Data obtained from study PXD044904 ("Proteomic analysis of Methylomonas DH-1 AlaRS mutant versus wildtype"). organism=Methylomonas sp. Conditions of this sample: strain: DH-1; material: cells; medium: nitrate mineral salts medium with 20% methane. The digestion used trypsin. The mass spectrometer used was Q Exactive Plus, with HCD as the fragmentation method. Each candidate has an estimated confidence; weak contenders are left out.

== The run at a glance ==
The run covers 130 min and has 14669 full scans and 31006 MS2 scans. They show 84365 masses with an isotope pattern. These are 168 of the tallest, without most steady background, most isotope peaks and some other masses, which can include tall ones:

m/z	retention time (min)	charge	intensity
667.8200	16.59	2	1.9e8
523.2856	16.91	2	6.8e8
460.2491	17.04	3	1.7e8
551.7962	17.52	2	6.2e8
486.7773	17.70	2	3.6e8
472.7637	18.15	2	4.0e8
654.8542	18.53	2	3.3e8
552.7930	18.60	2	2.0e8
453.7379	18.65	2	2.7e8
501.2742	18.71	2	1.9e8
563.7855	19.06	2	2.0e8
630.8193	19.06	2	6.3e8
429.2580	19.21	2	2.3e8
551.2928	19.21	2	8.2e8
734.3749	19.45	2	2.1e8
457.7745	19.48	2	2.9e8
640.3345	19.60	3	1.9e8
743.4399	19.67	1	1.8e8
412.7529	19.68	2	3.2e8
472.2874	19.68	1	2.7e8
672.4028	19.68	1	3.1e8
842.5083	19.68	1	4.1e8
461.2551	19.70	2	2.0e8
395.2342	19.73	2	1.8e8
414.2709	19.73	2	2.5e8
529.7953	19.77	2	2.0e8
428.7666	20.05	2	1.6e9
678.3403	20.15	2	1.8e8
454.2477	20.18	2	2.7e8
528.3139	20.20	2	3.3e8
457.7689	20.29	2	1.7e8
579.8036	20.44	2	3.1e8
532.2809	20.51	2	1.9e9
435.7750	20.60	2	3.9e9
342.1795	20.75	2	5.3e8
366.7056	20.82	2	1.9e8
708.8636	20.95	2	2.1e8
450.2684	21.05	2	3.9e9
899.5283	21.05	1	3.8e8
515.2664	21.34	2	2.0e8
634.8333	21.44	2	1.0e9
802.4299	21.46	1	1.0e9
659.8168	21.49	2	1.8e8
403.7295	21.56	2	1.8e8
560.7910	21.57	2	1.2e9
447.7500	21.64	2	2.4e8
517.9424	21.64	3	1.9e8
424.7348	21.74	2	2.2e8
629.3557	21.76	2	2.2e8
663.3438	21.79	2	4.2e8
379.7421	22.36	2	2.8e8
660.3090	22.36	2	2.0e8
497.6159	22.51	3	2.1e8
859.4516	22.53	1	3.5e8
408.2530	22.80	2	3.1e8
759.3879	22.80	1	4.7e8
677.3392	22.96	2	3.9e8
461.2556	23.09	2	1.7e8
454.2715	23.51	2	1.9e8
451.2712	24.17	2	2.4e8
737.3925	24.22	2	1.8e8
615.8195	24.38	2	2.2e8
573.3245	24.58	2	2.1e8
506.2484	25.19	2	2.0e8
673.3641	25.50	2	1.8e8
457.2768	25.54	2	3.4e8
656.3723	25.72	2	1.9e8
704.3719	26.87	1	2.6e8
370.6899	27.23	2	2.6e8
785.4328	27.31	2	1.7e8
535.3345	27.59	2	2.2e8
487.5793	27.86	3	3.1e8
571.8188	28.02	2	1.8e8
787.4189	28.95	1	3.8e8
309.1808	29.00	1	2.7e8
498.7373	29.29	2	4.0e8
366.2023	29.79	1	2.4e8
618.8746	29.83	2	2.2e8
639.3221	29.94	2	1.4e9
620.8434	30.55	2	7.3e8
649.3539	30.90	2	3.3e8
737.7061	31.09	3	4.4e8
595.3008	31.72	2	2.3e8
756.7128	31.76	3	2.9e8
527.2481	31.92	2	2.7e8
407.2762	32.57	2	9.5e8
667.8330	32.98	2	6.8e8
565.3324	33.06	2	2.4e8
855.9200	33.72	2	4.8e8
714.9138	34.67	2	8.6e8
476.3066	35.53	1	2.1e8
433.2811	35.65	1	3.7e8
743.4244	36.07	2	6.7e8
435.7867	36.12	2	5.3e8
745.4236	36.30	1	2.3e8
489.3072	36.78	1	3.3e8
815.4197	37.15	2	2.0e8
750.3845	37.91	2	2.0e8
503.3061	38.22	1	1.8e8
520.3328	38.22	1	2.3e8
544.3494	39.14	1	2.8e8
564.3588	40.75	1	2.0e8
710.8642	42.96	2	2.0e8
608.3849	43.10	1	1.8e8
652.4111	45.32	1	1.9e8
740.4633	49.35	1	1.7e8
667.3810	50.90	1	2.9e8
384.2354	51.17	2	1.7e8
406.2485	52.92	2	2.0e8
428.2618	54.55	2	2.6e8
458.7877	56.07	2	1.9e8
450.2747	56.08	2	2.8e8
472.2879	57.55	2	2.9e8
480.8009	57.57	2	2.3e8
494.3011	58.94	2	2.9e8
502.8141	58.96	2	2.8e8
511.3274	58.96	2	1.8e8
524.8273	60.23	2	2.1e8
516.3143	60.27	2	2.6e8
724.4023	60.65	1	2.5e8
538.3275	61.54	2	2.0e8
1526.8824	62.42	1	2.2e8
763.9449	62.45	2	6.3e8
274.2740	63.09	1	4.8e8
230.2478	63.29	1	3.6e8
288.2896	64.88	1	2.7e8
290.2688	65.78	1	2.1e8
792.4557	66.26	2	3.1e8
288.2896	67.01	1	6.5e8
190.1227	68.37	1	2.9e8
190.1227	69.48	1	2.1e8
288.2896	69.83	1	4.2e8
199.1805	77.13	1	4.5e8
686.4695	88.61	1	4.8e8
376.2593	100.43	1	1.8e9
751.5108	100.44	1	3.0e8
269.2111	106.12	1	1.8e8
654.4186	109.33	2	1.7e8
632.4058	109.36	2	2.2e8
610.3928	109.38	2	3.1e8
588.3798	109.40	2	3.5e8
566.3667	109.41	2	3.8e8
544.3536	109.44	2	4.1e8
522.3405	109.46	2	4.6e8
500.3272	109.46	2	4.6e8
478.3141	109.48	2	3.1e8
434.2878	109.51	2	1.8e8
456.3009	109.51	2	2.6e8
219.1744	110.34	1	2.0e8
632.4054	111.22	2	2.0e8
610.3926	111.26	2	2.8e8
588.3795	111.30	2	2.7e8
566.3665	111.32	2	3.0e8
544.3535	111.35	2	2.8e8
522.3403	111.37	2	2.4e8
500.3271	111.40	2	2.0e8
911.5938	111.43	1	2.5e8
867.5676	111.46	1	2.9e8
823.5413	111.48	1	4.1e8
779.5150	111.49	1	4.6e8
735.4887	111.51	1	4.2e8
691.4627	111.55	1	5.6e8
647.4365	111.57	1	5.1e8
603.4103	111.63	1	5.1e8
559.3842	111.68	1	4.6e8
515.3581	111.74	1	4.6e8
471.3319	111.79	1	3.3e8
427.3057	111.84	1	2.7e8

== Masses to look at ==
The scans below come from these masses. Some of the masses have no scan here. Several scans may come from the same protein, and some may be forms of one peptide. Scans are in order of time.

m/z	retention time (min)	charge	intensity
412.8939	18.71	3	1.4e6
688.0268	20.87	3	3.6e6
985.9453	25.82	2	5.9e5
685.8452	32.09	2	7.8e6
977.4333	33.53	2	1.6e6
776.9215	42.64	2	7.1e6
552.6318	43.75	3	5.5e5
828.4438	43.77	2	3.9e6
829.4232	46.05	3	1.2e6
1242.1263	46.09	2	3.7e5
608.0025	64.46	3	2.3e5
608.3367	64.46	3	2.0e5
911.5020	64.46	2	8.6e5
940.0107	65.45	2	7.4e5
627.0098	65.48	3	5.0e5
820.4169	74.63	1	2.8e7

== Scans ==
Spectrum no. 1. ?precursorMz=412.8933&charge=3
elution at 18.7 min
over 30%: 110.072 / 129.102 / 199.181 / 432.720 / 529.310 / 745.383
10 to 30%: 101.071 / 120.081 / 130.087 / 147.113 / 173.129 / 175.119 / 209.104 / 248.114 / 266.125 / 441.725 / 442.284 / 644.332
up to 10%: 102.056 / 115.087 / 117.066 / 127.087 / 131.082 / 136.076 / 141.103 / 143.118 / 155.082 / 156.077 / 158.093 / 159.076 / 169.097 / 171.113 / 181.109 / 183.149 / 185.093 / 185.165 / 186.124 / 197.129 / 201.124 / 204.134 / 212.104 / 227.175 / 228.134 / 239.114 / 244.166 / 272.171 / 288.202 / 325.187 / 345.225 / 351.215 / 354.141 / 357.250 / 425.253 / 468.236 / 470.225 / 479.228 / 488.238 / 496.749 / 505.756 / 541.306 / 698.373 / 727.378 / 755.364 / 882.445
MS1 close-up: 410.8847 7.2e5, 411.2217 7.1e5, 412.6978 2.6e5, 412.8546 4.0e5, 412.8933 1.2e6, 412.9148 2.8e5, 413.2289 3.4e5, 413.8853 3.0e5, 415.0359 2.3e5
Interpretation: ILGAHTDSPGLR
Match confidence: 0.50
Other contenders: LLGAHTDSPGLR 0.50
Fragment matches, assuming the first:
110.072  H immonium
127.087  internal PG-CO
143.118  internal LG-CO
155.082  internal PG
158.093  y(1)-NH3
171.113  internal LG
175.119  y(1)
181.109  internal AH-CO
185.093  internal SP
199.181  a(2)
209.104  internal AH
227.175  b(2)
239.114  internal HT
266.125  internal GAH
288.202  y(2)
345.225  y(3)
354.141  internal HTD
425.253  y(4)-NH3
432.720  y(8)-H2O 2+
441.725  y(8) 2+
442.284  y(4)
468.236  y(9)-H2O 2+
496.749  y(10)-H2O 2+
505.756  y(10) 2+
529.310  y(5)
644.332  y(6)
727.378  y(7)-H2O
745.383  y(7)
882.445  y(8)

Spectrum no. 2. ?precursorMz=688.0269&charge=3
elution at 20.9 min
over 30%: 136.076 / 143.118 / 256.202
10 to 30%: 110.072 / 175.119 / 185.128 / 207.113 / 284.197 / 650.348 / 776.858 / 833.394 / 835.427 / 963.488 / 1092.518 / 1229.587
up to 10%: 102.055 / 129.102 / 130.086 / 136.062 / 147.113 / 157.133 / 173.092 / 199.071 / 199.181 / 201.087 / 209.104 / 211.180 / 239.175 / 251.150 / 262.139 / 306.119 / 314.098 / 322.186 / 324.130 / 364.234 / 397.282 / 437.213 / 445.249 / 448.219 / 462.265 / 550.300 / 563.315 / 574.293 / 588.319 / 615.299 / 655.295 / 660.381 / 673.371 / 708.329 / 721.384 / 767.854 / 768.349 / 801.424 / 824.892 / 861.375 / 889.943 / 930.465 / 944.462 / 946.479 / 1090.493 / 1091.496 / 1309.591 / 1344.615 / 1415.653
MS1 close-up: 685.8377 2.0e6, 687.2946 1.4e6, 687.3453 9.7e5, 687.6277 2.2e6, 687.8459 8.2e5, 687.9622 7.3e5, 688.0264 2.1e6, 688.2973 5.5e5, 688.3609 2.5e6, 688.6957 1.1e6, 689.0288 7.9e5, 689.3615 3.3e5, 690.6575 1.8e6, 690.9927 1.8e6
Interpretation: [Carbamidomethyl]-ILILHADHEQNASTSTVR
Match confidence: 0.80
Other contenders: something else 0.20
Fragment matches:
102.055  E immonium
110.072  H immonium
143.118  a(1)
175.119  y(1)
209.104  internal HA
251.150  internal LH
256.202  a(2)
284.197  b(2)
322.186  internal LHA
324.130  internal HAD
364.234  internal ILH
397.282  b(3)
437.213  internal LHAD
462.265  y(4)
550.300  b(9) 2+
563.315  y(5)
615.299  y(11) 2+
650.348  y(6)
708.329  y(13) 2+
721.384  y(7)
767.854  y(14)-H2O 2+
768.349  y(14)-NH3 2+
776.858  y(14) 2+
824.892  y(15)-NH3 2+
833.394  y(15) 2+
835.427  y(8)
889.943  y(16) 2+
946.479  y(17) 2+
963.488  y(9)
1092.518  y(10)
1229.587  y(11)
1344.615  y(12)
1415.653  y(13)

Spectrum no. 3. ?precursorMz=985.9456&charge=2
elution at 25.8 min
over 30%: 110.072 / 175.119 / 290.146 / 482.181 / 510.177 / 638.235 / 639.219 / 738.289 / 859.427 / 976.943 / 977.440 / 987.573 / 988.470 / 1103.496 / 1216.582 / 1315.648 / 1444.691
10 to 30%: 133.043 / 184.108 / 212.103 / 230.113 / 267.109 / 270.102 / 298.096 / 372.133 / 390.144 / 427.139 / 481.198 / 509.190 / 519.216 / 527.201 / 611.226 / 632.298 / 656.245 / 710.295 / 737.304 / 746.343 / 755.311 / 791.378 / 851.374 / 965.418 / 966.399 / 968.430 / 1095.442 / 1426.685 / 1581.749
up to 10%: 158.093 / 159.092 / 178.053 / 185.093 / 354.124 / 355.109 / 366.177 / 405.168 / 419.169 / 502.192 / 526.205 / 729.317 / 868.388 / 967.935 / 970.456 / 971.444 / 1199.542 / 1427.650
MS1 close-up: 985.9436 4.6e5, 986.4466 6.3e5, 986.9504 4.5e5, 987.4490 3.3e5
Interpretation: QTC[Carbamidomethyl]HEVLDELNLNDDR
Match confidence: 0.99
Other contenders: n/a
Fragment matches:
110.072  H immonium
133.043  C(cam) immonium
158.093  y(1)-NH3
175.119  y(1)
212.103  b(2)-H2O
230.113  b(2)
267.109  internal HE
270.102  internal C[Carbamidomethyl]H-CO
290.146  y(2)
298.096  internal C[Carbamidomethyl]H
366.177  internal HEV
372.133  b(3)-H2O
390.144  b(3)
427.139  internal C[Carbamidomethyl]HE
502.192  y(4)-NH3
509.190  b(4)-H2O
510.177  b(4)-NH3
519.216  y(4)
526.205  internal C[Carbamidomethyl]HEV
527.201  b(4)
632.298  y(5)
638.235  b(5)-H2O
639.219  b(5)-NH3
656.245  b(5)
729.317  y(6)-NH3
737.304  b(6)-H2O
738.289  b(6)-NH3
746.343  y(6)
755.311  b(6)
791.378  y(13) 2+
851.374  b(7)-NH3
859.427  y(7)
965.418  b(8)-H2O
966.399  b(8)-NH3
970.456  y(8)-H2O
971.444  y(8)-NH3
976.943  prec-H2O 2+
977.440  prec-NH3 2+
988.470  y(8)
1095.442  b(9)-NH3
1103.496  y(9)
1216.582  y(10)
1315.648  y(11)
1426.685  y(12)-H2O
1444.691  y(12)
1581.749  y(13)

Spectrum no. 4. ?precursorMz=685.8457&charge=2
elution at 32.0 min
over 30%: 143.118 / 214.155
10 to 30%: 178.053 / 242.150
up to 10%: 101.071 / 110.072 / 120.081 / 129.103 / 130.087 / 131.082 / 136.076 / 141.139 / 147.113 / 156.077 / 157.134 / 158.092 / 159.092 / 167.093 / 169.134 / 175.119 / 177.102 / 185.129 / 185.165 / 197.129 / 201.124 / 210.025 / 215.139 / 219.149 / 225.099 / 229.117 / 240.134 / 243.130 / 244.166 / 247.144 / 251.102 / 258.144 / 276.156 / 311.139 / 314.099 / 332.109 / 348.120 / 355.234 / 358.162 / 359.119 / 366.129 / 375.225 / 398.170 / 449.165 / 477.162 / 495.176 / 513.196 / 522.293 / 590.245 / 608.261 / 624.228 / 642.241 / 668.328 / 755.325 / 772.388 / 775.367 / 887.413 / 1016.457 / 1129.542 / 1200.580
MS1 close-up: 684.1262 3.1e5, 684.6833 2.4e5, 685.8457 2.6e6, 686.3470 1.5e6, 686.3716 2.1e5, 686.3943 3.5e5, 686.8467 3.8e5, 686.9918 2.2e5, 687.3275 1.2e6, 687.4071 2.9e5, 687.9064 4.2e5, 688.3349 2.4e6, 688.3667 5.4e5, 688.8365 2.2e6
Interpretation: [Carbamidomethyl]-IALEDSYFVEK
Match confidence: 0.90
Other contenders: n/a
Fragment matches:
120.081  F immonium
129.103  y(1)-H2O
130.087  y(1)-NH3
136.076  Y immonium
143.118  a(1)
147.113  y(1)
157.134  internal AL-CO
185.129  internal AL
201.124  internal VE-CO
214.155  a(2)
219.149  internal FV-CO
229.117  internal VE
242.150  b(2)
247.144  internal FV
251.102  internal SY
258.144  y(2)-H2O
276.156  y(2)
311.139  internal YF
314.099  internal EDS-H2O
332.109  internal EDS
348.120  internal DSY-H2O
355.234  b(3)
358.162  internal LED
366.129  internal DSY
375.225  y(3)
398.170  internal SYF
495.176  internal EDSY
513.196  internal DSYF
522.293  y(4)
668.328  b(6)-H2O
772.388  y(6)
887.413  y(7)
1016.457  y(8)
1129.542  y(9)
1200.580  y(10)

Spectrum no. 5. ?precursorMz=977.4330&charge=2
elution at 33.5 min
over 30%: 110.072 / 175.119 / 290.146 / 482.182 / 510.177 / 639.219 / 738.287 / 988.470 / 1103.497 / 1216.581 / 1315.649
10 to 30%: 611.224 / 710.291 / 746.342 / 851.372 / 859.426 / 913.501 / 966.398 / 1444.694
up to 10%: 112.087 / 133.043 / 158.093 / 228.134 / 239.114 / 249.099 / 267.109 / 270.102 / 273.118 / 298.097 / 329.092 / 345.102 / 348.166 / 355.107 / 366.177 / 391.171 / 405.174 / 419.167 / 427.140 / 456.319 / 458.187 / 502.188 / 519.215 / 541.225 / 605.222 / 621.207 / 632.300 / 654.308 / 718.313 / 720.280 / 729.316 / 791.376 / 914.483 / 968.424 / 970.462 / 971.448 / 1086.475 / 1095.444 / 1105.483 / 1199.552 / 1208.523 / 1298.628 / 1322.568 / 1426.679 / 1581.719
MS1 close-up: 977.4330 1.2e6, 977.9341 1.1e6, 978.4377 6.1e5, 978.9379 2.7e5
Against scan 3, this peptide measures about 17.03 Da lighter. The peaks in common include that scan's y(6), y(7), y(8), y(9), y(10), y(11), y(12) and y(13) 2+. Shifted by that mass: that scan's b(4) to 510.177, b(5) to 639.219, b(6) to 738.287.
Interpretation: [Gln->pyro-Glu]-QTC[Carbamidomethyl]HEVLDELNLNDDR
Match confidence: 0.99
Other contenders: n/a
Fragment matches:
110.072  H immonium
112.087  R-NH3 immonium
133.043  C(cam) immonium
158.093  y(1)-NH3
175.119  y(1)
228.134  internal LN
239.114  internal HE-CO
249.099  internal HE-H2O
267.109  internal HE
270.102  internal C[Carbamidomethyl]H-CO
273.118  y(2)-NH3
290.146  y(2)
298.097  internal C[Carbamidomethyl]H
345.102  internal NDD
348.166  internal HEV-H2O
355.107  b(3)-H2O
366.177  internal HEV
405.174  y(3)
427.140  internal C[Carbamidomethyl]HE
458.187  internal LNDD
482.182  a(4)
502.188  y(4)-NH3
510.177  b(4)
519.215  y(4)
611.224  a(5)
621.207  b(5)-H2O
632.300  y(5)
639.219  b(5)
710.291  a(6)
720.280  b(6)-H2O
729.316  y(6)-NH3
738.287  b(6)
746.342  y(6)
791.376  y(13) 2+
851.372  b(7)
859.426  y(7)
966.398  b(8)
968.424  prec-H2O 2+
970.462  y(8)-H2O
971.448  y(8)-NH3
988.470  y(8)
1086.475  y(9)-NH3
1095.444  b(9)
1103.497  y(9)
1199.552  y(10)-NH3
1208.523  b(10)
1216.581  y(10)
1298.628  y(11)-NH3
1315.649  y(11)
1322.568  b(11)
1426.679  y(12)-H2O
1444.694  y(12)

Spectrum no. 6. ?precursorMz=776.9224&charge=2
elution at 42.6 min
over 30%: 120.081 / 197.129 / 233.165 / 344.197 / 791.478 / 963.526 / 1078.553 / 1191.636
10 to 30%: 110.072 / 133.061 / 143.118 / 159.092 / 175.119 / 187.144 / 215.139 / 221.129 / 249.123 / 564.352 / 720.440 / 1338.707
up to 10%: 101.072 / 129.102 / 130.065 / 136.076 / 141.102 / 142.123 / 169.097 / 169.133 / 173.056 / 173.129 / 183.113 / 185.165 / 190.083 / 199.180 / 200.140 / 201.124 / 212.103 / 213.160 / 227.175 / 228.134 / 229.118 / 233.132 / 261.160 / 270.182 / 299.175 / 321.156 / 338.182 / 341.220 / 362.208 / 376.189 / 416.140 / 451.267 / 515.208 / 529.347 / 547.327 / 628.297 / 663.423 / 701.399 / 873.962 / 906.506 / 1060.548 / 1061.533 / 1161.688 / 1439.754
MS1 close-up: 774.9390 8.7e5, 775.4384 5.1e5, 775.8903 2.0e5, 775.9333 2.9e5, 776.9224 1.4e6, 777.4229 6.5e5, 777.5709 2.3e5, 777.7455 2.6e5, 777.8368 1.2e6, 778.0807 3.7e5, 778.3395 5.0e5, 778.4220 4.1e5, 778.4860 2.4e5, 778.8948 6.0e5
Interpretation: ITFIDGDAGVLLYR
Match confidence: 0.99
Other contenders: n/a
Fragment matches:
120.081  F immonium
136.076  Y immonium
173.056  internal DG
175.119  y(1)
185.165  internal VL-CO
187.144  a(2)
197.129  b(2)-H2O
199.180  internal LL-CO
201.124  internal ID-CO
213.160  internal VL
215.139  b(2)
221.129  internal TF-CO
227.175  internal LL
228.134  internal AGV
229.118  internal ID
233.165  internal FI-CO
249.123  internal TF
261.160  internal FI
270.182  internal GVL
321.156  y(2)-NH3
338.182  y(2)
341.220  internal AGVL
344.197  b(3)-H2O
362.208  b(3)
376.189  internal FID
451.267  y(3)
547.327  y(4)-NH3
564.352  y(4)
663.423  y(5)
720.440  y(6)
791.478  y(7)
906.506  y(8)
963.526  y(9)
1060.548  y(10)-H2O
1061.533  y(10)-NH3
1078.553  y(10)
1191.636  y(11)
1338.707  y(12)
1439.754  y(13)

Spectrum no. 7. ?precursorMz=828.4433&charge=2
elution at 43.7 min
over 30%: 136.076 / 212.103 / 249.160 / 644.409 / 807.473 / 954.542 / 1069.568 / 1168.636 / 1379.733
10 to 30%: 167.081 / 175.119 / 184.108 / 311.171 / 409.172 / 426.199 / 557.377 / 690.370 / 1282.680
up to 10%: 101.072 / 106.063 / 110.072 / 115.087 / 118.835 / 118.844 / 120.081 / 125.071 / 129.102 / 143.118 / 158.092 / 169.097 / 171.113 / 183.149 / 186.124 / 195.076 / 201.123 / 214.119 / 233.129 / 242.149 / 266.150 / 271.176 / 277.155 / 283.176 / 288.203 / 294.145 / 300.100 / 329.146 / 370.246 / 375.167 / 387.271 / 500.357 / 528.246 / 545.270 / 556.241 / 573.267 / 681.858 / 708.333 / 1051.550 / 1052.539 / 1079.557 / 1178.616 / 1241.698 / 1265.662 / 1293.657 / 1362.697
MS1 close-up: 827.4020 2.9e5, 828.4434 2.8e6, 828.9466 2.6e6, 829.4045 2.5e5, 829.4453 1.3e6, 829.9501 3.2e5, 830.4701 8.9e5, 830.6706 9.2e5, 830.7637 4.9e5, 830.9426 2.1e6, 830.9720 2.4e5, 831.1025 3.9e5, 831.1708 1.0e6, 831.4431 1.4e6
Interpretation: LYPNVDFYSGIVLR
Match confidence: 0.99
Other contenders: n/a
Fragment matches:
120.081  F immonium
136.076  Y immonium
143.118  internal GI-CO
158.092  y(1)-NH3
171.113  internal GI
175.119  y(1)
184.108  internal PN-CO
186.124  internal NV-CO
212.103  internal PN
214.119  internal NV
249.160  a(2)
271.176  y(2)-NH3
277.155  b(2)
288.203  y(2)
311.171  internal PNV
329.146  internal NVD
370.246  y(3)-NH3
375.167  internal YPN
387.271  y(3)
426.199  internal PNVD
500.357  y(4)
557.377  y(5)
573.267  internal PNVDF
644.409  y(6)
681.858  y(12)-NH3 2+
690.370  y(12) 2+
807.473  y(7)
954.542  y(8)
1051.550  y(9)-H2O
1052.539  y(9)-NH3
1069.568  y(9)
1168.636  y(10)
1265.662  y(11)-NH3
1282.680  y(11)
1362.697  y(12)-NH3
1379.733  y(12)

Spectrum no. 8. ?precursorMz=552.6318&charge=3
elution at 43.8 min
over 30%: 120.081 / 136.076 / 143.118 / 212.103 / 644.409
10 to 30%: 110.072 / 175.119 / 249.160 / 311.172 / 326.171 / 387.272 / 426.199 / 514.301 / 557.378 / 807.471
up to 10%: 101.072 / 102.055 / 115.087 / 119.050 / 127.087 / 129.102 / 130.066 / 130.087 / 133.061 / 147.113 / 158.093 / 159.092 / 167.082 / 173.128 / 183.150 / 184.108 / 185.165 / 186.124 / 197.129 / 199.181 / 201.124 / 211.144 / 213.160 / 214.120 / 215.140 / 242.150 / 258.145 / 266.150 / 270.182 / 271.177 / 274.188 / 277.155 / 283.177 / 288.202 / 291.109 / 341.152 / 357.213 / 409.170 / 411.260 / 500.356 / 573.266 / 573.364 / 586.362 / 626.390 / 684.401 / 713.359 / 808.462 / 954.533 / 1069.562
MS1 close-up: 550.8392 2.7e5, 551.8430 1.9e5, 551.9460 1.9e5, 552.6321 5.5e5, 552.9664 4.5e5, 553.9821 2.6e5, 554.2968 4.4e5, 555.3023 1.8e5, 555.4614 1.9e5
Same neutral mass as scan 7, at another charge and at about the same time. The peaks in common include scan 7's y(2), y(3), y(4), y(5), y(6), y(7), y(8) and y(9).
Interpretation: LYPNVDFYSGIVLR
Match confidence: 0.99
Other contenders: n/a
Fragment matches:
120.081  F immonium
136.076  Y immonium
158.093  y(1)-NH3
175.119  y(1)
184.108  internal PN-CO
185.165  internal IV-CO
186.124  internal NV-CO
212.103  internal PN
213.160  internal IV
214.120  internal NV
249.160  a(2)
258.145  internal SGI
270.182  internal GIV
271.177  y(2)-NH3
277.155  b(2)
288.202  y(2)
311.172  internal PNV
357.213  internal SGIV
387.272  y(3)
426.199  internal PNVD
500.356  y(4)
557.378  y(5)
573.266  internal PNVDF
644.409  y(6)
807.471  y(7)
954.533  y(8)
1069.562  y(9)

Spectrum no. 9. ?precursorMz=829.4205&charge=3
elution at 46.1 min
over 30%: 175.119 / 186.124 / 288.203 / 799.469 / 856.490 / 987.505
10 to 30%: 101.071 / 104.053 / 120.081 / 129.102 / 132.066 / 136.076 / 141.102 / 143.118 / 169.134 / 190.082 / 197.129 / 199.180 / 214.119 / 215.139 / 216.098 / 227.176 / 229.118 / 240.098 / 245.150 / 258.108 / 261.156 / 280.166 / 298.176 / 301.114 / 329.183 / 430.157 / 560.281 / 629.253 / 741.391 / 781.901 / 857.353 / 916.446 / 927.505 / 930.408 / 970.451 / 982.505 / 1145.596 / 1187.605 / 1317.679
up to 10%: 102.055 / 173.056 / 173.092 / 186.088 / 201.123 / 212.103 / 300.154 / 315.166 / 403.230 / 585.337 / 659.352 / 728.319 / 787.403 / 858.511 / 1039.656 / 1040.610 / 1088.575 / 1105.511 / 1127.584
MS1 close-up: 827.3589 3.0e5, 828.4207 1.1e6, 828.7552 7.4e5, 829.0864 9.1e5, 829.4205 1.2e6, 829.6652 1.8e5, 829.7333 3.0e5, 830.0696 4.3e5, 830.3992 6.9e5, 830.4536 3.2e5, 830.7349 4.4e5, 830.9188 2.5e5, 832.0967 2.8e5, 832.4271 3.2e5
Interpretation: DGQEQAVELPVTAGTMGPSVIDIR picked at isotope +3
Match confidence: 0.99
Other contenders: n/a
Fragment matches:
101.071  Q immonium
102.055  E immonium
104.053  M immonium
173.056  b(2)
175.119  y(1)
280.166  internal PVT-H2O
288.203  y(2)
298.176  internal PVT
300.154  internal AVE
301.114  b(3)
329.183  internal VTAG
403.230  y(3)
430.157  b(4)
629.253  b(6)
659.352  y(13) 2+
728.319  b(7)
799.469  y(7)
856.490  y(8)
970.451  b(9)
1088.575  y(10)
1127.584  y(11)-H2O
1145.596  y(11)
1317.679  y(13)

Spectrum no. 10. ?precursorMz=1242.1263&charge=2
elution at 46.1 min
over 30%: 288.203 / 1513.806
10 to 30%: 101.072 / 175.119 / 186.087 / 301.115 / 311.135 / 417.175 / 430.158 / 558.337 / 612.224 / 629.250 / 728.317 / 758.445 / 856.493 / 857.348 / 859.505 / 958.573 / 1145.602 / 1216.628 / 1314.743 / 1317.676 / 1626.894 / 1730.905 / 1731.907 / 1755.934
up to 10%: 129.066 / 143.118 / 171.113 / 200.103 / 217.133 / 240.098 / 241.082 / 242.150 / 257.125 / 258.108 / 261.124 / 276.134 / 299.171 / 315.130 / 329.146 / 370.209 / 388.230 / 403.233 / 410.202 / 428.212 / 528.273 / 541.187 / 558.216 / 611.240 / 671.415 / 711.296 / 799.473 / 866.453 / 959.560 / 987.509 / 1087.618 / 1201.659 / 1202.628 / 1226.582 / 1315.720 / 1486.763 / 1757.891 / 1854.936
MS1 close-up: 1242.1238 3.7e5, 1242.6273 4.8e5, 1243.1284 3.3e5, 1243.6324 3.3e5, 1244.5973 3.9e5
Interpretation: DGQEQAVELPVTAGTMGPSVIDIR
Match confidence: 0.99
Other contenders: n/a
Fragment matches:
101.072  Q immonium
129.066  internal AG
143.118  internal AV-CO
171.113  internal AV
175.119  y(1)
186.087  internal GQ
200.103  internal QA
240.098  internal QE-H2O
258.108  internal QE
288.203  y(2)
299.171  internal QAV
301.115  b(3)
311.135  internal EQA-H2O
315.130  internal GQE
329.146  internal EQA
403.233  y(3)
428.212  internal EQAV
430.158  b(4)
541.187  b(5)-NH3
558.216  b(5)
611.240  b(6)-H2O
612.224  b(6)-NH3
629.250  b(6)
711.296  b(7)-NH3
728.317  b(7)
799.473  y(7)
856.493  y(8)
1145.602  y(11)
1216.628  y(12)
1317.676  y(13)
1513.806  y(15)
1626.894  y(16)
1755.934  y(17)

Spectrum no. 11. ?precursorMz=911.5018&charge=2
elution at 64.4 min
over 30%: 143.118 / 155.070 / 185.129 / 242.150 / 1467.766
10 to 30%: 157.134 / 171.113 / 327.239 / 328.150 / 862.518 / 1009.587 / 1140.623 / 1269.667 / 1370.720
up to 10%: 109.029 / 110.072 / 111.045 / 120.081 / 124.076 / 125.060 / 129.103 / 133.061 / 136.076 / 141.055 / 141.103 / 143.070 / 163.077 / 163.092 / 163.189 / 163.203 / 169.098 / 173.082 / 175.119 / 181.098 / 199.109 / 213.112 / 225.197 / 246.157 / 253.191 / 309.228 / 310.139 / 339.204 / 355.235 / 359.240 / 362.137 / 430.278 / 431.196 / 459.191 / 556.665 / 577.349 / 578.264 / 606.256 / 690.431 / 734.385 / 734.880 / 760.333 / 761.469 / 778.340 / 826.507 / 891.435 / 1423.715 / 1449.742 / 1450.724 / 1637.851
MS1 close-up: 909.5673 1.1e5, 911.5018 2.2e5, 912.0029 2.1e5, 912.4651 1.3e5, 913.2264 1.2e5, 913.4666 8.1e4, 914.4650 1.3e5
Interpretation: ALGIPTEMFTAIFALAR
Match confidence: 0.99
Other contenders: n/a
Fragment matches:
120.081  F immonium
143.118  internal LG-CO
157.134  a(2)
171.113  internal LG
175.119  y(1)
181.098  internal PT-H2O
185.129  b(2)
199.109  internal PT
242.150  b(3)
246.157  y(2)
310.139  internal PTE-H2O
327.239  a(4)
328.150  internal PTE
355.235  b(4)
359.240  y(3)
362.137  internal TEM
430.278  y(4)
459.191  internal PTEM
577.349  y(5)
606.256  internal PTEMF
690.431  y(6)
734.385  y(13) 2+
734.880  y(13) 2+ isotope
761.469  y(7)
862.518  y(8)
1009.587  y(9)
1140.623  y(10)
1269.667  y(11)
1370.720  y(12)
1467.766  y(13)

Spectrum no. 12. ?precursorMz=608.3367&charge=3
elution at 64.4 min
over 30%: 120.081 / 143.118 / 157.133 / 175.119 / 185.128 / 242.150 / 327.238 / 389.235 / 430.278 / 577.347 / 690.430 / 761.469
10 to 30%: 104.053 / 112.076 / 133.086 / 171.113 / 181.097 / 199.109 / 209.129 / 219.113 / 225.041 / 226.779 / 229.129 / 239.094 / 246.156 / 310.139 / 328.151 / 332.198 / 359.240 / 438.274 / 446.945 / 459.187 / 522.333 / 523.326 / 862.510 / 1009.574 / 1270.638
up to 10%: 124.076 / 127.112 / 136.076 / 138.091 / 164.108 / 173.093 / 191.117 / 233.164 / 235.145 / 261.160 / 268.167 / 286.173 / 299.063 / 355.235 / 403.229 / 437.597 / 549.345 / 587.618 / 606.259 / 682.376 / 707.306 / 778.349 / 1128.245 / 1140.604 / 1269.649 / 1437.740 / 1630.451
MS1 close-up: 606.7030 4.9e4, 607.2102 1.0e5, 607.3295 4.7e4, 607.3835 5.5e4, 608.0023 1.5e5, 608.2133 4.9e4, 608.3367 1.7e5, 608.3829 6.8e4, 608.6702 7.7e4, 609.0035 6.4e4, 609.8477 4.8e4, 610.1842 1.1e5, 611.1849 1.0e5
Interpretation: ALGIPTEMFTAIFALAR picked at isotope +1
Match confidence: 0.99
Other contenders: n/a
Fragment matches:
104.053  M immonium
120.081  F immonium
143.118  internal LG-CO
157.133  a(2)
171.113  internal LG
173.093  internal TA
175.119  y(1)
181.097  internal PT-H2O
185.128  b(2)
191.117  internal FA-CO
199.109  internal PT
219.113  internal FA
229.129  y(2)-NH3
233.164  internal IF-CO
242.150  b(3)
246.156  y(2)
261.160  internal IF
268.167  internal GIP
286.173  internal TAI
310.139  internal PTE-H2O
327.238  a(4)
328.151  internal PTE
332.198  internal AIF
355.235  b(4)
359.240  y(3)
430.278  y(4)
577.347  y(5)
606.259  internal PTEMF
682.376  b(7)
690.430  y(6)
707.306  internal PTEMFT
761.469  y(7)
862.510  y(8)
1009.574  y(9)
1140.604  y(10)
1269.649  y(11)

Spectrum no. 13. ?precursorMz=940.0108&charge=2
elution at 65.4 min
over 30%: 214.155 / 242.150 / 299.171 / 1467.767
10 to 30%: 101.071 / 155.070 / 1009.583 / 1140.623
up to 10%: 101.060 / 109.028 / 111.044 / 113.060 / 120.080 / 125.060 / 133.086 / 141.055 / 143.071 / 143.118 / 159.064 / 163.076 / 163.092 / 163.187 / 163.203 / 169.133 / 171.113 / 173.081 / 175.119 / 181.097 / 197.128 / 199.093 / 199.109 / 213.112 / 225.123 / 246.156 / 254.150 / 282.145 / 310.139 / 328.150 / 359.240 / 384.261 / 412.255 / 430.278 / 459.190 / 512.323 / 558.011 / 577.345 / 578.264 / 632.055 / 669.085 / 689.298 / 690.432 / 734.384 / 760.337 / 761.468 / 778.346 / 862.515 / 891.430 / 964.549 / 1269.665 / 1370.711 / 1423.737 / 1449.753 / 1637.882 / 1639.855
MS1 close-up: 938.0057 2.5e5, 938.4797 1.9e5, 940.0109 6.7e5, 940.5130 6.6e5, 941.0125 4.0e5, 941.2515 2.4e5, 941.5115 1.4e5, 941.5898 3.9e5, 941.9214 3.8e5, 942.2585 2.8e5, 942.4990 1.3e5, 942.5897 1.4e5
Relative to scan 11, the neutral mass is about 57.02 Da heavier. The peaks in common include scan 11's y(7), y(8), y(9), y(10), y(11), y(12), y(13) and y(13) 2+. Moved by the same mass: scan 11's b(2) to 242.150, b(3) to 299.171, b(4) to 412.255.
Interpretation: [Carbamidomethyl]-ALGIPTEMFTAIFALAR
Match confidence: 0.70
Other contenders: something else 0.30
Fragment matches:
101.071  a(1)
120.080  F immonium
143.118  internal LG-CO
171.113  internal LG
175.119  y(1)
181.097  internal PT-H2O
199.109  internal PT
214.155  a(2)
242.150  b(2)
246.156  y(2)
299.171  b(3)
310.139  internal PTE-H2O
328.150  internal PTE
359.240  y(3)
384.261  a(4)
412.255  b(4)
430.278  y(4)
459.190  internal PTEM
577.345  y(5)
690.432  y(6)
734.384  y(13) 2+
761.468  y(7)
862.515  y(8)
1009.583  y(9)
1140.623  y(10)
1269.665  y(11)
1370.711  y(12)
1449.753  b(13)
1467.767  y(13)
1637.882  y(15)

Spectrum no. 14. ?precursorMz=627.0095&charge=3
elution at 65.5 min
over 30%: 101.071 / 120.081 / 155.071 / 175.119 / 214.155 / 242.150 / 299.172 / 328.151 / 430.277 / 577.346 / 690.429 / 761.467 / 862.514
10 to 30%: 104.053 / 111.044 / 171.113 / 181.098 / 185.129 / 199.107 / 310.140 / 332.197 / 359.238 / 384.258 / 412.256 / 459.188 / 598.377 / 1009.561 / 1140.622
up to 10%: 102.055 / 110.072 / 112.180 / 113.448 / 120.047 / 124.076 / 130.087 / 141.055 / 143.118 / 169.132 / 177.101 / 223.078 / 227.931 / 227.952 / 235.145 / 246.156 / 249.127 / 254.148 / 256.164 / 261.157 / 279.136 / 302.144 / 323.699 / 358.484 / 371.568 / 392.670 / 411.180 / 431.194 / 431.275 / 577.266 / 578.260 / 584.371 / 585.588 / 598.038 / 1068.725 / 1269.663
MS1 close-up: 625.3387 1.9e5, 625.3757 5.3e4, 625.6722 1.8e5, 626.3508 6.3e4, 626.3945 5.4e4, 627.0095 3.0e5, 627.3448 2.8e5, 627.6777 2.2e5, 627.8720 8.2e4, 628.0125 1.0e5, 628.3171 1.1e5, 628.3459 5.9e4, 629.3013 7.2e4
Against scan 11, the neutral mass is about 57.02 Da heavier. Shared peaks include that scan's y(3), y(4), y(5), y(6), y(7), y(8), y(10) and y(11). Moved by the same mass: that scan's b(2) to 242.150, b(3) to 299.172, b(4) to 412.256.
Interpretation: [Carbamidomethyl]-ALGIPTEMFTAIFALAR
Match confidence: 0.70
Other contenders: something else 0.30
Fragment matches:
101.071  a(1)
102.055  E immonium
104.053  M immonium
120.081  F immonium
143.118  internal LG-CO
171.113  internal LG
175.119  y(1)
181.098  internal PT-H2O
185.129  internal AI
199.107  internal PT
214.155  a(2)
242.150  b(2)
246.156  y(2)
256.164  internal ALA
261.157  internal IF
299.172  b(3)
310.140  internal PTE-H2O
328.151  internal PTE
332.197  internal AIF
359.238  y(3)
384.258  a(4)
412.256  b(4)
430.277  y(4)
459.188  internal PTEM
577.346  y(5)
690.429  y(6)
761.467  y(7)
862.514  y(8)
1140.622  y(10)
1269.663  y(11)

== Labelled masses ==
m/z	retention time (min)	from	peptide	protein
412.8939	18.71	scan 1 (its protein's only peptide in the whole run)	ILGAHTDSPGLR (I or L uncertain)	M18 family aminopeptidase (A0A177MMF8) (rests on one peptide)
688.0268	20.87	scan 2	[Carbamidomethyl]-ILILHADHEQNASTSTVR (uncertain)	gltA, if the peptide is right
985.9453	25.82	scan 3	QTC[Carbamidomethyl]HEVLDELNLNDDR	gltA
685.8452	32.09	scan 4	[Carbamidomethyl]-IALEDSYFVEK	gltA
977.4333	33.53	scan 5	[Gln->pyro-Glu]-QTC[Carbamidomethyl]HEVLDELNLNDDR	gltA
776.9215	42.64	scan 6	ITFIDGDAGVLLYR	gltA
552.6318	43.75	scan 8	LYPNVDFYSGIVLR	gltA
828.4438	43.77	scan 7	LYPNVDFYSGIVLR	gltA
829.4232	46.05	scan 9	DGQEQAVELPVTAGTMGPSVIDIR picked at isotope +3	gltA
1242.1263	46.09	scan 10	DGQEQAVELPVTAGTMGPSVIDIR	gltA
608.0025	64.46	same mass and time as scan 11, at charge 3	ALGIPTEMFTAIFALAR	gltA
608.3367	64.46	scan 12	ALGIPTEMFTAIFALAR picked at isotope +1	gltA
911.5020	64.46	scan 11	ALGIPTEMFTAIFALAR	gltA
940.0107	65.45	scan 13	[Carbamidomethyl]-ALGIPTEMFTAIFALAR (uncertain)	gltA, if the peptide is right
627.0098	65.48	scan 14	[Carbamidomethyl]-ALGIPTEMFTAIFALAR (uncertain)	gltA, if the peptide is right
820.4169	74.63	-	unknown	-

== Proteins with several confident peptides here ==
- Scans 3, 4, 5, 6, 7, 8, 9, 10, 11 and 12: 6 peptides of Citrate synthase (gltA, A0A291IP47, Methylomonas koyamae). These scans cover residues 11-34, 59-72, 323-338, 349-359 and 361-391 of its 431 residues. Scans 2, 13 and 14 may belong here too.